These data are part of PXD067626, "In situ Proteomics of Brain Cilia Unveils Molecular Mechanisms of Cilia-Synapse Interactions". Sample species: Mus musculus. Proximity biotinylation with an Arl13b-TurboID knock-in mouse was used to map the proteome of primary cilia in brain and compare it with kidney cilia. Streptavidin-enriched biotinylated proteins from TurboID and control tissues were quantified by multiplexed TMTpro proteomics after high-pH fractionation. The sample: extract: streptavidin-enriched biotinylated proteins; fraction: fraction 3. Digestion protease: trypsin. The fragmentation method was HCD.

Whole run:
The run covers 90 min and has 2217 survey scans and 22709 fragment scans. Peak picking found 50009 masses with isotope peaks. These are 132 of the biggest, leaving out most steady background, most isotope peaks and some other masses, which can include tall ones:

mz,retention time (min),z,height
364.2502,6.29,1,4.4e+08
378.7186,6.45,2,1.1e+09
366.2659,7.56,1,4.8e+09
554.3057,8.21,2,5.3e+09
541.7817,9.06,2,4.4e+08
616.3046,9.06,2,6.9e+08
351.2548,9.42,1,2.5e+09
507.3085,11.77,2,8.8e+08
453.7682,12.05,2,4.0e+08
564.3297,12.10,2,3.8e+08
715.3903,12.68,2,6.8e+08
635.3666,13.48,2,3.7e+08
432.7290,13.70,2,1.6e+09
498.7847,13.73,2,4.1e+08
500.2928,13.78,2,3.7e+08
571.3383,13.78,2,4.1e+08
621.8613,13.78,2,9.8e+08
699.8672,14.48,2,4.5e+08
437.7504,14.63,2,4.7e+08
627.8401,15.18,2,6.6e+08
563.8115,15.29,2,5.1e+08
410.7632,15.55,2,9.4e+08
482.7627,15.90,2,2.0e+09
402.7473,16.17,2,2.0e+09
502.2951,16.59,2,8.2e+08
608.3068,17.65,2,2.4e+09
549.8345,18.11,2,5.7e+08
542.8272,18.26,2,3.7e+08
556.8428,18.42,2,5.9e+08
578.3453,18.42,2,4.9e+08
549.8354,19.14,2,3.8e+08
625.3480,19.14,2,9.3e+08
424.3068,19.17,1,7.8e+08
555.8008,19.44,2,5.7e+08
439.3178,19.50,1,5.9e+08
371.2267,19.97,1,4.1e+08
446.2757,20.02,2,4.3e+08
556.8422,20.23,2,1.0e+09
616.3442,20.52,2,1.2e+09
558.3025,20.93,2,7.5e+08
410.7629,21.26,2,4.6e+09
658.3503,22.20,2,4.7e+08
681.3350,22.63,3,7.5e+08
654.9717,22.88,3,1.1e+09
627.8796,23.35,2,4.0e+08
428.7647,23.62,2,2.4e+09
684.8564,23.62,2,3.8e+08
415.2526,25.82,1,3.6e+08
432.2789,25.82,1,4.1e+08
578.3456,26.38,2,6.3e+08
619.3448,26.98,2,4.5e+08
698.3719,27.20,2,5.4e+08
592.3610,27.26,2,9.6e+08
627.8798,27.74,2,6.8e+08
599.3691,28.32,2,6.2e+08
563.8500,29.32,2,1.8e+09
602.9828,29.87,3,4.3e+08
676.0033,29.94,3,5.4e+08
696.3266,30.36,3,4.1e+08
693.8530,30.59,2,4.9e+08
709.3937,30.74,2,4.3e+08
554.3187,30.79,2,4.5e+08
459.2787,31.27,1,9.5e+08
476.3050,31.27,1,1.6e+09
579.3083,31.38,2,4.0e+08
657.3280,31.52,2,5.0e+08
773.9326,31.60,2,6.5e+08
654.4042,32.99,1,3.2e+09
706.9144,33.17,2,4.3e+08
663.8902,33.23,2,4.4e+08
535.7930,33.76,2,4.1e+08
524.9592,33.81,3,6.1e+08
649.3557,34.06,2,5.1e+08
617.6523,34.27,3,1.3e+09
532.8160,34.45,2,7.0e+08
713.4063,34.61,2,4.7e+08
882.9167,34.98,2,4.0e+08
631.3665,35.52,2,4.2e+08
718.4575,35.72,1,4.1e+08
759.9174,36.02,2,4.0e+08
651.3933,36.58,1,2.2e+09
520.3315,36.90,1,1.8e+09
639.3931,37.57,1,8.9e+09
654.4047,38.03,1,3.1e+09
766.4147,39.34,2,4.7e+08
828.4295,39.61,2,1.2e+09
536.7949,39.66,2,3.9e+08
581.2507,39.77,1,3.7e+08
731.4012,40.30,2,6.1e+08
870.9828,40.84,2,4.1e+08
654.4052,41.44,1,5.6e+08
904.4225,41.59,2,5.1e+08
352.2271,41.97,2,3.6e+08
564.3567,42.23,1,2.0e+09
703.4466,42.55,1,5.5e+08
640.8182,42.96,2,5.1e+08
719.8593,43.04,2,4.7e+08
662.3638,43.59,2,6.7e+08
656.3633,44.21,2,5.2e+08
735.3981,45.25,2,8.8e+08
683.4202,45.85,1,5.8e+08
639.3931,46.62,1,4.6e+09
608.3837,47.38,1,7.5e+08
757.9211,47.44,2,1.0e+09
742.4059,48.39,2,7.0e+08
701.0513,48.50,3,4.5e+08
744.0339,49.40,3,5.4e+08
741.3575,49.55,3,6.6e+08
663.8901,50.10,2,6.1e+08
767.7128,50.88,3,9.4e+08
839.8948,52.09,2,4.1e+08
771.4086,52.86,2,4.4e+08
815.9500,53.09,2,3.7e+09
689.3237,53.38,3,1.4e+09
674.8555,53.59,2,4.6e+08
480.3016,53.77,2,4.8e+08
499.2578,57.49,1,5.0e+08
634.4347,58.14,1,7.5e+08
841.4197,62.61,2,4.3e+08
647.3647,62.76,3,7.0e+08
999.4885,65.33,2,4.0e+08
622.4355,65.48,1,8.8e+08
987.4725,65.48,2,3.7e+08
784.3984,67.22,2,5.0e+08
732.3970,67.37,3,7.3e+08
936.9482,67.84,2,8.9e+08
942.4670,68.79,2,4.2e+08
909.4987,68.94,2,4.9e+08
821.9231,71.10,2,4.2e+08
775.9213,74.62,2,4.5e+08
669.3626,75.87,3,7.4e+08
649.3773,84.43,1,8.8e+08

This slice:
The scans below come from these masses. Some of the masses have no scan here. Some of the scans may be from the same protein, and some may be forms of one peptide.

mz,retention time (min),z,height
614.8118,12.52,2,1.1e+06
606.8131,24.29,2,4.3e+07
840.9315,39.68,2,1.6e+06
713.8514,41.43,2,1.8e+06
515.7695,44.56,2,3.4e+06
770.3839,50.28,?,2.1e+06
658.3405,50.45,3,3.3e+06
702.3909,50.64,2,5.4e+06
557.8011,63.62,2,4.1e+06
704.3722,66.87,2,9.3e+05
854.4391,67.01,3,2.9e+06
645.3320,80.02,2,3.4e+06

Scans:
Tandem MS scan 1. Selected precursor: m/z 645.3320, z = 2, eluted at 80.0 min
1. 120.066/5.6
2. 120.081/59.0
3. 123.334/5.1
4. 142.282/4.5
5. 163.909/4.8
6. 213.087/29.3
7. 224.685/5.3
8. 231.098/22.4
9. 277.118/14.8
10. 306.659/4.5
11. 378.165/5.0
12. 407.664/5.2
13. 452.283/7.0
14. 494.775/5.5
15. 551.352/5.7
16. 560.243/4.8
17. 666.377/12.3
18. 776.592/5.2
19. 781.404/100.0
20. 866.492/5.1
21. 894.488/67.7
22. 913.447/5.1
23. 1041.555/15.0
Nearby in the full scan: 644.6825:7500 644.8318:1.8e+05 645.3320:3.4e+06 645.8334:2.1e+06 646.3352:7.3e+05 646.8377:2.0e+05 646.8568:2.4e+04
Interpreted peaks: 120.066 = y1 +T, 452.283 = b1 +(tmtpro)-F, 551.352 = b2 +V, 666.377 = b3 +D, 781.404 = b4 +D, 894.488 = b5 +L, 1041.555 = b6 +F, 231.098 = y2-H2O, 378.165 = y3-H2O, 866.492 = a5, 277.118 = FE internal, 120.081 = Imm-F
What it could be:
1. (tmtpro)-FVDDLFET - 99%

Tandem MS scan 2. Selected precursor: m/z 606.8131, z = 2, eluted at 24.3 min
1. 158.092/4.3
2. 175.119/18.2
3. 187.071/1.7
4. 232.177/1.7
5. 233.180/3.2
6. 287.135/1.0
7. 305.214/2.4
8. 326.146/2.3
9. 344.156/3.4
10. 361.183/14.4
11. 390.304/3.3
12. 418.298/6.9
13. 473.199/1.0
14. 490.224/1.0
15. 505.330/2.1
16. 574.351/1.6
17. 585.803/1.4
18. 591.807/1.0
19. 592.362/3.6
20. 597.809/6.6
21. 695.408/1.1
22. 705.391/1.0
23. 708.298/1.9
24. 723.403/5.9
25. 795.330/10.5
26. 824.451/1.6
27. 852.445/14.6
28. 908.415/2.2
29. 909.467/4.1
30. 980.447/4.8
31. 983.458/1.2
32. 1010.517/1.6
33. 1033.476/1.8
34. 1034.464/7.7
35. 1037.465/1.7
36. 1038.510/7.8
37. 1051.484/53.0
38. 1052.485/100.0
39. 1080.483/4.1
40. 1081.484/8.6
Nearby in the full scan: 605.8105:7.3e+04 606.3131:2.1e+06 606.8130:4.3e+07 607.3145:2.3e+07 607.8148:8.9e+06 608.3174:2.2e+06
Interpreted peaks: 175.119 = y1 +R, 361.183 = y3 +GE, 490.224 = y4 +E, 708.298 = y6 +SM, 795.330 = y7 +S, 418.298 = b1 +(tmtpro)-I, 505.330 = b2 +S, 592.362 = b3 +S, 723.403 = b4 +M, 852.445 = b5 +E, 909.467 = b6 +G, 1038.510 = b7 +E, 158.092 = y1-NH3, 287.135 = y2-NH3, 344.156 = y3-NH3, 473.199 = y4-NH3, 574.351 = b3-H2O, 705.391 = b4-H2O, 390.304 = a1, 695.408 = a4, 824.451 = a5, 1010.517 = a7, 597.809 = precursor-H2O^2, 305.214 = whole tag
What it could be:
1. (tmtpro)-ISSMEGER - 99%

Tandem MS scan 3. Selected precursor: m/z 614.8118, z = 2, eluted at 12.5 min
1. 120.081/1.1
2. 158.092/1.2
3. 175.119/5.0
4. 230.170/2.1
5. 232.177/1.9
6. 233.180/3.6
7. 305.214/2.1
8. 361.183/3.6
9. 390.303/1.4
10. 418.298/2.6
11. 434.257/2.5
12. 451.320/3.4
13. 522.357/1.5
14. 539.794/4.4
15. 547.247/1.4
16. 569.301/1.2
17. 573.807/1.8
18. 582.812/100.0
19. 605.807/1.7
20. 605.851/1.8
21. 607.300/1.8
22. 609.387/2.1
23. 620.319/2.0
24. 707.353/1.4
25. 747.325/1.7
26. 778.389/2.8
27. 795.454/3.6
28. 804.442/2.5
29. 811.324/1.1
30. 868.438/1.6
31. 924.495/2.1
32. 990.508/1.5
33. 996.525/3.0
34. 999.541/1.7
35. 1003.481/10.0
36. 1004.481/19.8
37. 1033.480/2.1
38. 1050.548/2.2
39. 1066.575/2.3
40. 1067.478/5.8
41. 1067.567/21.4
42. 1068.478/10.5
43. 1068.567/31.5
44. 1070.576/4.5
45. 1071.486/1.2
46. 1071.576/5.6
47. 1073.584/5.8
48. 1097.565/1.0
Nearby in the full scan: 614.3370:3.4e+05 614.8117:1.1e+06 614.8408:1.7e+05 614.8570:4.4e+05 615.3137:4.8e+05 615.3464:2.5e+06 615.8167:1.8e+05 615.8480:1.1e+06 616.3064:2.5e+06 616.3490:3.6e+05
Against scan 2, this peptide measures about 16.00 Da heavier. The peaks in common include that scan's b1, y1 and y3. Moved by the same mass: that scan's b5 to 868.438, y7 to 811.324.
Interpreted peaks: 175.119 = y1 +R, 361.183 = y3 +GE, 811.324 = y7, 418.298 = b1 +(tmtpro)-I, 868.438 = b5, 158.092 = y1-NH3, 747.325 = y7-CH4SO, 804.442 = b5-CH4SO, 990.508 = b7-CH4SO, 390.303 = a1, 582.812 = precursor-CH4SO^2, 605.807 = precursor-H2O^2, 305.214 = whole tag
What it could be:
1. (tmtpro)-ISSM(ox)EGER - 90%

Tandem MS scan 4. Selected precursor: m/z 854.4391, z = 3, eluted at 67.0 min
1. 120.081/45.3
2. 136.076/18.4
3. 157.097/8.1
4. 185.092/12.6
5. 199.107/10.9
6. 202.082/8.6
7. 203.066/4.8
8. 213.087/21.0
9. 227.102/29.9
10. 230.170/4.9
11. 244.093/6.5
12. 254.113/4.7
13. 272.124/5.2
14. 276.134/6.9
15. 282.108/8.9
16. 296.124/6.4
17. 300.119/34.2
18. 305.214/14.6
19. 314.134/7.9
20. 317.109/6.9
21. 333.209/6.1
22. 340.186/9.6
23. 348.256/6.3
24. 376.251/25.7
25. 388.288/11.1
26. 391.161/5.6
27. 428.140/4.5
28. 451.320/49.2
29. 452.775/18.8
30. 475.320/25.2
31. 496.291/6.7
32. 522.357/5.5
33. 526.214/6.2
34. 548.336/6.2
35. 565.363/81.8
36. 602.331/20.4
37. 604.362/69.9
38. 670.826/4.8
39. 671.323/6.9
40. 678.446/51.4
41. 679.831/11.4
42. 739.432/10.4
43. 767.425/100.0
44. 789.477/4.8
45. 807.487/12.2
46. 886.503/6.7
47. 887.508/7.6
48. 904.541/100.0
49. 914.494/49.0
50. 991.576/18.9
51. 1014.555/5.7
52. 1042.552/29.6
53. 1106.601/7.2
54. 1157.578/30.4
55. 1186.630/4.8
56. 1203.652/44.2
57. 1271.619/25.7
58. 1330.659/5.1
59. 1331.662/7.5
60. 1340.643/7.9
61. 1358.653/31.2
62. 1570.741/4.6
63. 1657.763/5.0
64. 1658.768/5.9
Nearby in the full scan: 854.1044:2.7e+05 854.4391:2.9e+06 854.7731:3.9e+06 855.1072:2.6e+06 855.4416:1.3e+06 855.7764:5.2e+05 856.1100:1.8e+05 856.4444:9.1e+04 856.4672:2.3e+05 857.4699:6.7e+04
Interpreted peaks: 451.320 = y1 +K(tmtpro), 565.363 = y2 +N, 678.446 = y3 +L, 807.487 = y4 +E, 904.541 = y5 +P, 452.775 = y5^2, 991.576 = y6 +S, 496.291 = y6^2, 1106.601 = y7 +D, 1203.652 = y8 +P, 602.331 = y8^2, 376.251 = b1 +(tmtpro)-A, 475.320 = b2 +V, 604.362 = b3 +E, 767.425 = b4 +Y, 914.494 = b5 +F, 1042.552 = b6 +Q, 1157.578 = b7 +D, 1271.619 = b8 +N, 1358.653 = b9 +S, 1570.741 = b11 +PD, 1657.763 = b12 +S, 548.336 = y2-NH3, 789.477 = y4-H2O, 887.508 = y5-NH3, 1186.630 = y8-NH3, 1340.643 = b9-H2O, 348.256 = a1, 739.432 = a4, 886.503 = a5, 1014.555 = a6, 1330.659 = a9, 157.097 = SP-CO internal, 185.092 = SP internal, 199.107 = PE-CO internal, 202.082 = NS internal, 203.066 = DS internal, 213.087 = PD internal, 227.102 = PE internal, 244.093 = QD internal, 276.134 = FQ internal, 282.108 = SPD-H2O internal, 296.124 = SPE-H2O internal, 300.119 = SPD internal, 314.134 = SPE internal, 317.109 = DNS internal, 340.186 = PEL internal, 391.161 = FQD internal, 526.214 = PDSPE internal, 120.081 = Imm-F, 136.076 = Imm-Y, 305.214 = whole tag, 1331.662 = a9+i, 1658.768 = b12+i
What it could be:
1. (tmtpro)-AVEYFQDNSPDSPELNK(tmtpro) - 99%

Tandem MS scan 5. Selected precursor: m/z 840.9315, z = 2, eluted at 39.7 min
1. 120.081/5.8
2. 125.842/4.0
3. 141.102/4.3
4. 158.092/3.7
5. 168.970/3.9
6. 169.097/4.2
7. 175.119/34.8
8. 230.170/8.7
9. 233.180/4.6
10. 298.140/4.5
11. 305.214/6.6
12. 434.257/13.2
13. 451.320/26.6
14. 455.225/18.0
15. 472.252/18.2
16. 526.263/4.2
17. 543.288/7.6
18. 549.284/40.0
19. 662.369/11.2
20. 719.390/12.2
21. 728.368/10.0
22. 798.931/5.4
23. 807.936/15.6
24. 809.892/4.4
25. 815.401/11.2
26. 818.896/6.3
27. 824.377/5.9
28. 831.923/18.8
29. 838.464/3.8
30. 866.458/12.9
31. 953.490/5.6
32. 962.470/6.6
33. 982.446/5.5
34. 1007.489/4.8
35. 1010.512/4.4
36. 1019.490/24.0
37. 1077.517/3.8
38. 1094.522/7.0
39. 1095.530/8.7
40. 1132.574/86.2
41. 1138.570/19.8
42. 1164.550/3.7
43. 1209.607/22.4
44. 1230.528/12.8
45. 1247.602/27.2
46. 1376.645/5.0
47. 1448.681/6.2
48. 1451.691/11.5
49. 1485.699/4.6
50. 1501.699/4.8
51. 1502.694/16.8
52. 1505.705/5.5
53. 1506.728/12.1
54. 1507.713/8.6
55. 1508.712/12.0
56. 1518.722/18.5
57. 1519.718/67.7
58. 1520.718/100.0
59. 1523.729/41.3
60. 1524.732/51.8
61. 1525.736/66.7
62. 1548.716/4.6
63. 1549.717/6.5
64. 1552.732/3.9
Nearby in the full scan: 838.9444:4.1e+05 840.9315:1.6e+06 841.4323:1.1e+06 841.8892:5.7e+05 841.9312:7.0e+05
Interpreted peaks: 175.119 = y1 +R, 472.252 = y4 +PAE, 543.288 = y5 +A, 728.368 = y7 +GQ, 815.401 = y8 +S, 962.470 = y9 +F, 1019.490 = y10 +G, 1132.574 = y11 +L, 1247.602 = y12 +D, 434.257 = b1 +(tmtpro)-E, 549.284 = b2 +D, 662.369 = b3 +L, 719.390 = b4 +G, 866.458 = b5 +F, 953.490 = b6 +S, 1010.512 = b7 +G, 1138.570 = b8 +Q, 1209.607 = b9 +A, 1506.728 = b12 +PAE, 158.092 = y1-NH3, 455.225 = y4-NH3, 526.263 = y5-NH3, 838.464 = a5, 831.923 = precursor-H2O^2, 141.102 = AP-CO internal, 169.097 = AP internal, 298.140 = PAE internal, 120.081 = Imm-F, 305.214 = whole tag
What it could be:
1. (tmtpro)-EDLGFSGQAPAER - 99%

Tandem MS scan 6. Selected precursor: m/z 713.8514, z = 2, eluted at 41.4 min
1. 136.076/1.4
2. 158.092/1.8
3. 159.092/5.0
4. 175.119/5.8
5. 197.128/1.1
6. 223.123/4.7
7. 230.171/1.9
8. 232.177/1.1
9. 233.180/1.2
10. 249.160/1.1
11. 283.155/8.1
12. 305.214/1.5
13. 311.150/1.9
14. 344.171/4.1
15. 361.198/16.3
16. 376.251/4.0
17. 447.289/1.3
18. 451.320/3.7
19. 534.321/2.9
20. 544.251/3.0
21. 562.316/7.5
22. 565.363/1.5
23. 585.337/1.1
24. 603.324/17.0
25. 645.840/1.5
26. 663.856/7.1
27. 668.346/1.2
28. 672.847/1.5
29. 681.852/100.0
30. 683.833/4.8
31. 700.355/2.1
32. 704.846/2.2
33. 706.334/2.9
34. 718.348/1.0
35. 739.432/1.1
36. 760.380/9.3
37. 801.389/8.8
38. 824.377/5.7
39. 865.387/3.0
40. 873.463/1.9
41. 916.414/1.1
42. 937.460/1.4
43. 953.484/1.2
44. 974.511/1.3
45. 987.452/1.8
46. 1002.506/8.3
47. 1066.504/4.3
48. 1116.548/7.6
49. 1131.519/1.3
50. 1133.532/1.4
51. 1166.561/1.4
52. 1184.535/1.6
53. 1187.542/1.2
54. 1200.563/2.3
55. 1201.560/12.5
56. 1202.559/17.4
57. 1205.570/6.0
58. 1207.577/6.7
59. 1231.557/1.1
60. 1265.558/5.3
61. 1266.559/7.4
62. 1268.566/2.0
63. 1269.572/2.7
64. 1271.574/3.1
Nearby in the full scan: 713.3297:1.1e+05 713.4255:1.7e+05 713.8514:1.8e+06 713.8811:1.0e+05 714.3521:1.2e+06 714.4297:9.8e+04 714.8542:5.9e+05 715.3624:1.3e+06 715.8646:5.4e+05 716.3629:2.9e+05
Interpreted peaks: 175.119 = y1 +R, 361.198 = y2 +W, 603.324 = y4 +LE, 718.348 = y5 +D, 865.387 = y6 +M(ox), 376.251 = b1 +(tmtpro)-A, 447.289 = b2 +A, 562.316 = b3 +D, 824.377 = b5 +M(ox)D, 937.460 = b6 +L, 1066.504 = b7 +E, 158.092 = y1-NH3, 344.171 = y2-NH3, 801.389 = y6-CH4SO, 916.414 = y7-CH4SO, 987.452 = y8-CH4SO, 760.380 = b5-CH4SO, 873.463 = b6-CH4SO, 1002.506 = b7-CH4SO, 534.321 = a3, 681.852 = precursor-CH4SO^2, 704.846 = precursor-H2O^2, 159.092 = Imm-W, 305.214 = whole tag
What it could be:
1. (tmtpro)-AADM(ox)DLEWR - 99%

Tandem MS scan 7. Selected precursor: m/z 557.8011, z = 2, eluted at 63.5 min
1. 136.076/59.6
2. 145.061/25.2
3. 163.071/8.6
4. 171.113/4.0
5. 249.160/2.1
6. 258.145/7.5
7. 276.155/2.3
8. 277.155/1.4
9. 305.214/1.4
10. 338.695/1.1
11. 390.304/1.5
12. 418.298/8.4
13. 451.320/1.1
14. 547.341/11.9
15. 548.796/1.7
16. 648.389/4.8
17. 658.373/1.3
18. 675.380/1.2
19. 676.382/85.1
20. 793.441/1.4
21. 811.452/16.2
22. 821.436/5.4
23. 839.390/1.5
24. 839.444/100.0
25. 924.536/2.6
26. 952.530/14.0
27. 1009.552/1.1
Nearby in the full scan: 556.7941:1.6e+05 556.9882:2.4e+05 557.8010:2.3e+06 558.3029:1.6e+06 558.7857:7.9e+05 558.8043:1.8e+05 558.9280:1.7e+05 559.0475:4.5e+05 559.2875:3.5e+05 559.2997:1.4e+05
Interpreted peaks: 163.071 = y2 +GS, 276.155 = y3 +L, 418.298 = b1 +(tmtpro)-L, 547.341 = b2 +E, 676.382 = b3 +E, 839.444 = b4 +Y, 952.530 = b5 +L, 1009.552 = b6 +G, 145.061 = y2-H2O, 258.145 = y3-H2O, 658.373 = b3-H2O, 821.436 = b4-H2O, 390.304 = a1, 648.389 = a3, 811.452 = a4, 924.536 = a5, 548.796 = precursor-H2O^2, 171.113 = LG internal, 249.160 = YL-CO internal, 277.155 = YL internal, 136.076 = Imm-Y, 305.214 = whole tag
What it could be:
1. (tmtpro)-LEEYLGS - 99%

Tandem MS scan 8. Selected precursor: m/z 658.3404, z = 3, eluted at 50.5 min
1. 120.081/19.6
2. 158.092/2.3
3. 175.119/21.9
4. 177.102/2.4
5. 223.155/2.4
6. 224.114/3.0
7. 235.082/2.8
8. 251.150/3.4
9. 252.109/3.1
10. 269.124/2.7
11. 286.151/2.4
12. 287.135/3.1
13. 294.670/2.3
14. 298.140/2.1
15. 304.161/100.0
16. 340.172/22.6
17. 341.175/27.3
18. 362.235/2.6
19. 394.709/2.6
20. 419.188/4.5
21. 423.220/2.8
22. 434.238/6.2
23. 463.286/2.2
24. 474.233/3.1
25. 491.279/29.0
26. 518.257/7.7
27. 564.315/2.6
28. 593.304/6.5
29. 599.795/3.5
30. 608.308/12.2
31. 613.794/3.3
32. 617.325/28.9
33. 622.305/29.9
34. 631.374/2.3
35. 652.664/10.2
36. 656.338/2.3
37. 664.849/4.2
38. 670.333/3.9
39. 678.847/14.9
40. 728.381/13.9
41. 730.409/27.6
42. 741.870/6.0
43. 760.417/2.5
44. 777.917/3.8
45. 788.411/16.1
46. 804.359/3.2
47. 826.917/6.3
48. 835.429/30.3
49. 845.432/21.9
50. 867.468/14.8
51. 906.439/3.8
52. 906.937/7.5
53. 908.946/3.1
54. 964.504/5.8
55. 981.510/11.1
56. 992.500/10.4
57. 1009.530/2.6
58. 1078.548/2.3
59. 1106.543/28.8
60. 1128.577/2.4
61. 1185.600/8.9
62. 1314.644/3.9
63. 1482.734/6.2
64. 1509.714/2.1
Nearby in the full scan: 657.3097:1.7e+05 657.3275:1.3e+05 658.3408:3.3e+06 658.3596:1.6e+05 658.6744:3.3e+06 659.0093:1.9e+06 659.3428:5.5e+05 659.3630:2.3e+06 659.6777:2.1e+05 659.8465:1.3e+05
Interpreted peaks: 175.119 = y1 +R, 304.161 = y2 +E, 419.188 = y3 +D, 518.257 = y4 +V, 617.325 = y5 +V, 730.409 = y6 +L, 867.468 = y7 +H, 434.238 = y7^2, 981.510 = y8 +N, 1128.577 = y9 +F, 1185.600 = y10 +G, 593.304 = y10^2, 1314.644 = y11 +E, 1482.734 = y13 +PA, 741.870 = y13^2, 362.235 = b1 +(tmtpro)-G, 491.279 = b2 +E, 788.411 = b5 +PAE, 845.432 = b6 +G, 992.500 = b7 +F, 1106.543 = b8 +N, 622.305 = b9^2 +H, 678.847 = b10^2 +L, 728.381 = b11^2 +V, 777.917 = b12^2 +V, 835.429 = b13^2 +D, 158.092 = y1-NH3, 286.151 = y2-H2O, 287.135 = y2-NH3, 613.794 = b9-NH3^2, 670.333 = b10-NH3^2, 826.917 = b13-NH3^2, 463.286 = a2, 760.417 = a5, 964.504 = a7, 1078.548 = a8, 652.664 = precursor-NH3^3, 223.155 = HL-CO internal, 224.114 = NH-CO internal, 251.150 = HL internal, 252.109 = NH internal, 298.140 = EPA internal, 120.081 = Imm-F
What it could be:
1. (tmtpro)-GEPAEGFNHLVVDER - 99%

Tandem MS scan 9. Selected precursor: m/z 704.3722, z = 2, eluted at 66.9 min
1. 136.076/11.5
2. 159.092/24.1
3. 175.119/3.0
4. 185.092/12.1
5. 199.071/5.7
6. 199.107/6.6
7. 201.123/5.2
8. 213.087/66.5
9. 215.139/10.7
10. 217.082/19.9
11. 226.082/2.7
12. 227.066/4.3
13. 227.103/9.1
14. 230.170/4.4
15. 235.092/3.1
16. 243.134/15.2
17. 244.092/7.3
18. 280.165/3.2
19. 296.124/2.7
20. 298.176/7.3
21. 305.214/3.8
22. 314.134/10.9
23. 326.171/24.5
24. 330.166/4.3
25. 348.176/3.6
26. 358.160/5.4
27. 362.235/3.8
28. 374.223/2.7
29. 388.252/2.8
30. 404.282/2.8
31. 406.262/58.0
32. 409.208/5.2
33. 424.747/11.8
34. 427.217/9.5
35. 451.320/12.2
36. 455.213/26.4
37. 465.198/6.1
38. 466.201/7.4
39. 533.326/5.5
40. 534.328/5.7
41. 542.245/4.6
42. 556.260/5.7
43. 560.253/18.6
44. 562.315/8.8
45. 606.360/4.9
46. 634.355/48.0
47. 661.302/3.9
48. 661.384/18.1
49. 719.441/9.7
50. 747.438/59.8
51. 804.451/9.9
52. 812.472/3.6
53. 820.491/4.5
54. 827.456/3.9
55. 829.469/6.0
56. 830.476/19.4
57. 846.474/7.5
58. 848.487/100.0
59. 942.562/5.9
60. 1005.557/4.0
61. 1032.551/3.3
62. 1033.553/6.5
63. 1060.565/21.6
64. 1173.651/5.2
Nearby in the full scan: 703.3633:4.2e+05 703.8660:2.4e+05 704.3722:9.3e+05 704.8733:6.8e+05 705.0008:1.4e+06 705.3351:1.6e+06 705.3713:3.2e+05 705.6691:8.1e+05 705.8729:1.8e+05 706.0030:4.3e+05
Interpreted peaks: 235.092 = y2 +ES, 348.176 = y3 +L, 560.253 = y5 +PD, 661.302 = y6 +T, 406.262 = b1 +(tmtpro)-T, 634.355 = b3 +PM, 747.438 = b4 +I, 848.487 = b5 +T, 1060.565 = b7 +PD, 1173.651 = b8 +L, 217.082 = y2-H2O, 330.166 = y3-H2O, 542.245 = y5-H2O, 830.476 = b5-H2O, 606.360 = a3, 719.441 = a4, 820.491 = a5, 185.092 = PD-CO internal, 199.107 = TP internal, 213.087 = PD internal, 215.139 = IT internal, 243.134 = LE internal, 296.124 = TPD-H2O internal, 314.134 = TPD internal, 326.171 = PDL internal, 358.160 = DLE internal, 427.217 = ITPD internal, 455.213 = PDLE internal, 305.214 = whole tag
What it could be:
1. (tmtpro)-TPMITPDLES - 99%

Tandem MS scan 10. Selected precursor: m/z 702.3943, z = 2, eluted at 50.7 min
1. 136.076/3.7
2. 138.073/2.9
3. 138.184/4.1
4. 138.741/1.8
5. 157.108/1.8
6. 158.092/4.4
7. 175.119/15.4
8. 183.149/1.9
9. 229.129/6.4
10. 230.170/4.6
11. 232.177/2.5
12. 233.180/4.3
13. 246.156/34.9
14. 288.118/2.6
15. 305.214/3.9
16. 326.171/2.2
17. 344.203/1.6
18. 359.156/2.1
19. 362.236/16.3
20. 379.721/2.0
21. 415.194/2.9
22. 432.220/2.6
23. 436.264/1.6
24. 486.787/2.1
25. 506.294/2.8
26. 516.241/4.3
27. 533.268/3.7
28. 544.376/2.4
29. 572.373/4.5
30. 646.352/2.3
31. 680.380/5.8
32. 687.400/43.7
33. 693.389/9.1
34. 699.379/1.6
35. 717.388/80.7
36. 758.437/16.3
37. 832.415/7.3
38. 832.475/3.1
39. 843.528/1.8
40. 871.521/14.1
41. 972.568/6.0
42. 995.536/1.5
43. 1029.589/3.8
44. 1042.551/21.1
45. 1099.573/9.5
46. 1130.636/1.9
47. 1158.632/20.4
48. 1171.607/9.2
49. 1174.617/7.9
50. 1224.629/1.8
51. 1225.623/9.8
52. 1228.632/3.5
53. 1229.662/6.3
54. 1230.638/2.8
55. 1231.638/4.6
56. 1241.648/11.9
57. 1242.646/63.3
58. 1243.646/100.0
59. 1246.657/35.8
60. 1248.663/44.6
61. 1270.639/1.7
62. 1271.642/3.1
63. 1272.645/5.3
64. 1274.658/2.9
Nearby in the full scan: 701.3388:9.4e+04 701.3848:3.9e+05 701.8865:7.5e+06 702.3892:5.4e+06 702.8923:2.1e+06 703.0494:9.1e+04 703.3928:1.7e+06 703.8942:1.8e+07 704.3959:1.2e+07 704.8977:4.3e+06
Interpreted peaks: 175.119 = y1 +R, 246.156 = y2 +A, 432.220 = y4 +GE, 533.268 = y5 +T, 646.352 = y6 +I, 717.388 = y7 +A, 832.415 = y8 +D, 1042.551 = y10 +PI, 362.236 = b1 +(tmtpro)-G, 572.373 = b3 +PI, 687.400 = b4 +D, 758.437 = b5 +A, 871.521 = b6 +I, 972.568 = b7 +T, 1029.589 = b8 +G, 1158.632 = b9 +E, 1229.662 = b10 +A, 157.108 = y1-H2O, 158.092 = y1-NH3, 229.129 = y2-NH3, 415.194 = y4-NH3, 516.241 = y5-NH3, 699.379 = y7-H2O, 544.376 = a3, 843.528 = a6, 1130.636 = a9, 693.389 = precursor-H2O^2, 288.118 = TGE internal, 326.171 = PID internal, 359.156 = TGEA internal, 305.214 = whole tag
What it could be:
1. (tmtpro)-GPIDAITGEAR - 99%

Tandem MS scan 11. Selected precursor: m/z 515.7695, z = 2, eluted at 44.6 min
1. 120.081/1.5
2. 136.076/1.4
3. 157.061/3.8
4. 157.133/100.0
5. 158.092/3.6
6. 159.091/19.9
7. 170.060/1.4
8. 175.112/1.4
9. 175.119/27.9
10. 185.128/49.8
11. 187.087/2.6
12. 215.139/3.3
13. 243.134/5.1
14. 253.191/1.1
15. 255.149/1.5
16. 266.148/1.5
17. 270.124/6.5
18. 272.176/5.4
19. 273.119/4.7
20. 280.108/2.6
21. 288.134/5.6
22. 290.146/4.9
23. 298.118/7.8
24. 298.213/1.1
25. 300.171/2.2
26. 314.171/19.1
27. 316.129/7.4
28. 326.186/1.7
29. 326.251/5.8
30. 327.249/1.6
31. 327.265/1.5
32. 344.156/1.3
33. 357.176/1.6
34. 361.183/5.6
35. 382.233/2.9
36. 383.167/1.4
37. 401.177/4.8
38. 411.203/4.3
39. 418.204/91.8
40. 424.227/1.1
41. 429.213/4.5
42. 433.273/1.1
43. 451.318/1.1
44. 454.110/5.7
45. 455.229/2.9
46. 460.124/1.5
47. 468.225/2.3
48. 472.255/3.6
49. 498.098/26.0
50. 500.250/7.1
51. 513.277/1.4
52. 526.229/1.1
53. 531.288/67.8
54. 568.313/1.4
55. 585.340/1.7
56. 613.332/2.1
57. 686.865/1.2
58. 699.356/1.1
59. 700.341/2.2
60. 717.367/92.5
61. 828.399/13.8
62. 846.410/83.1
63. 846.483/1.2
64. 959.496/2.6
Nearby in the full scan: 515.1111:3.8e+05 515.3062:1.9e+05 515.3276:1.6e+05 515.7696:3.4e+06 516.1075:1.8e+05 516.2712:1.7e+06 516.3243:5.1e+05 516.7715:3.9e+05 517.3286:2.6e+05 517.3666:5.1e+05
Interpreted peaks: 175.119 = y1 +R, 290.146 = y2 +D, 361.183 = y3 +A, 418.204 = y4 +G, 531.288 = y5 +L, 266.148 = y5^2, 717.367 = y6 +W, 846.410 = y7 +E, 959.496 = y8 +L, 185.128 = b2 +AL, 314.171 = b3 +E, 500.250 = b4 +W, 613.332 = b5 +L, 158.092 = y1-NH3, 273.119 = y2-NH3, 344.156 = y3-NH3, 401.177 = y4-NH3, 513.277 = y5-H2O, 699.356 = y6-H2O, 700.341 = y6-NH3, 828.399 = y7-H2O, 157.133 = a2, 472.255 = a4, 585.340 = a5, 215.139 = LE-CO internal, 243.134 = LE internal, 272.176 = WL-CO internal, 288.134 = EW-CO internal, 298.118 = EW-H2O internal, 300.171 = WL internal, 316.129 = EW internal, 357.176 = LGAD internal, 411.203 = LEW-H2O internal, 429.213 = LEW internal, 159.091 = Imm-W
What it could be:
1. ALEWLGADR - 99%

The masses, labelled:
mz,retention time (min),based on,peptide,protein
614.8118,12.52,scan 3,(tmtpro)-ISSM(ox)EGER,Mtor
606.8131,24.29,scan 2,(tmtpro)-ISSMEGER,Mtor
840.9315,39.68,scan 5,(tmtpro)-EDLGFSGQAPAER,Gpr37
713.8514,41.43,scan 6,(tmtpro)-AADM(ox)DLEWR,Plxna4
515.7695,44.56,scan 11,ALEWLGADR,Mtor
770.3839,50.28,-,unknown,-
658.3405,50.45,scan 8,(tmtpro)-GEPAEGFNHLVVDER,Plxna4
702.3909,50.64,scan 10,(tmtpro)-GPIDAITGEAR,Plxna4 (or a close relative)
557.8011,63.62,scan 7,(tmtpro)-LEEYLGS,Exoc7
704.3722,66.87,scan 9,(tmtpro)-TPMITPDLES,Plxna4 (or a close relative)
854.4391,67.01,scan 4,(tmtpro)-AVEYFQDNSPDSPELNK(tmtpro),Exoc7
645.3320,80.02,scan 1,(tmtpro)-FVDDLFET,Plxna4 (or a close relative)

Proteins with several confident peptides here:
- Scans 1, 6, 8, 9 and 10: 5 peptides of Plexin-A4 (Plxna4, Q80UG2). These scans cover residues 44-58, 1471-1481, 1547-1555, 1637-1646 and 1690-1697 of its 1893 residues. 3 of the peptides could also come from a close relative.
- Scans 2, 3 and 11: 2 peptides of Serine/threonine-protein kinase mTOR (Mtor, Q9JLN9). These scans cover residues 152-160 and 274-281 of its 2549 residues.
- Scans 4 and 7: 2 peptides of Exocyst complex component 7 (Exoc7, O35250). These scans cover residues 109-115 and 122-138 of its 697 residues.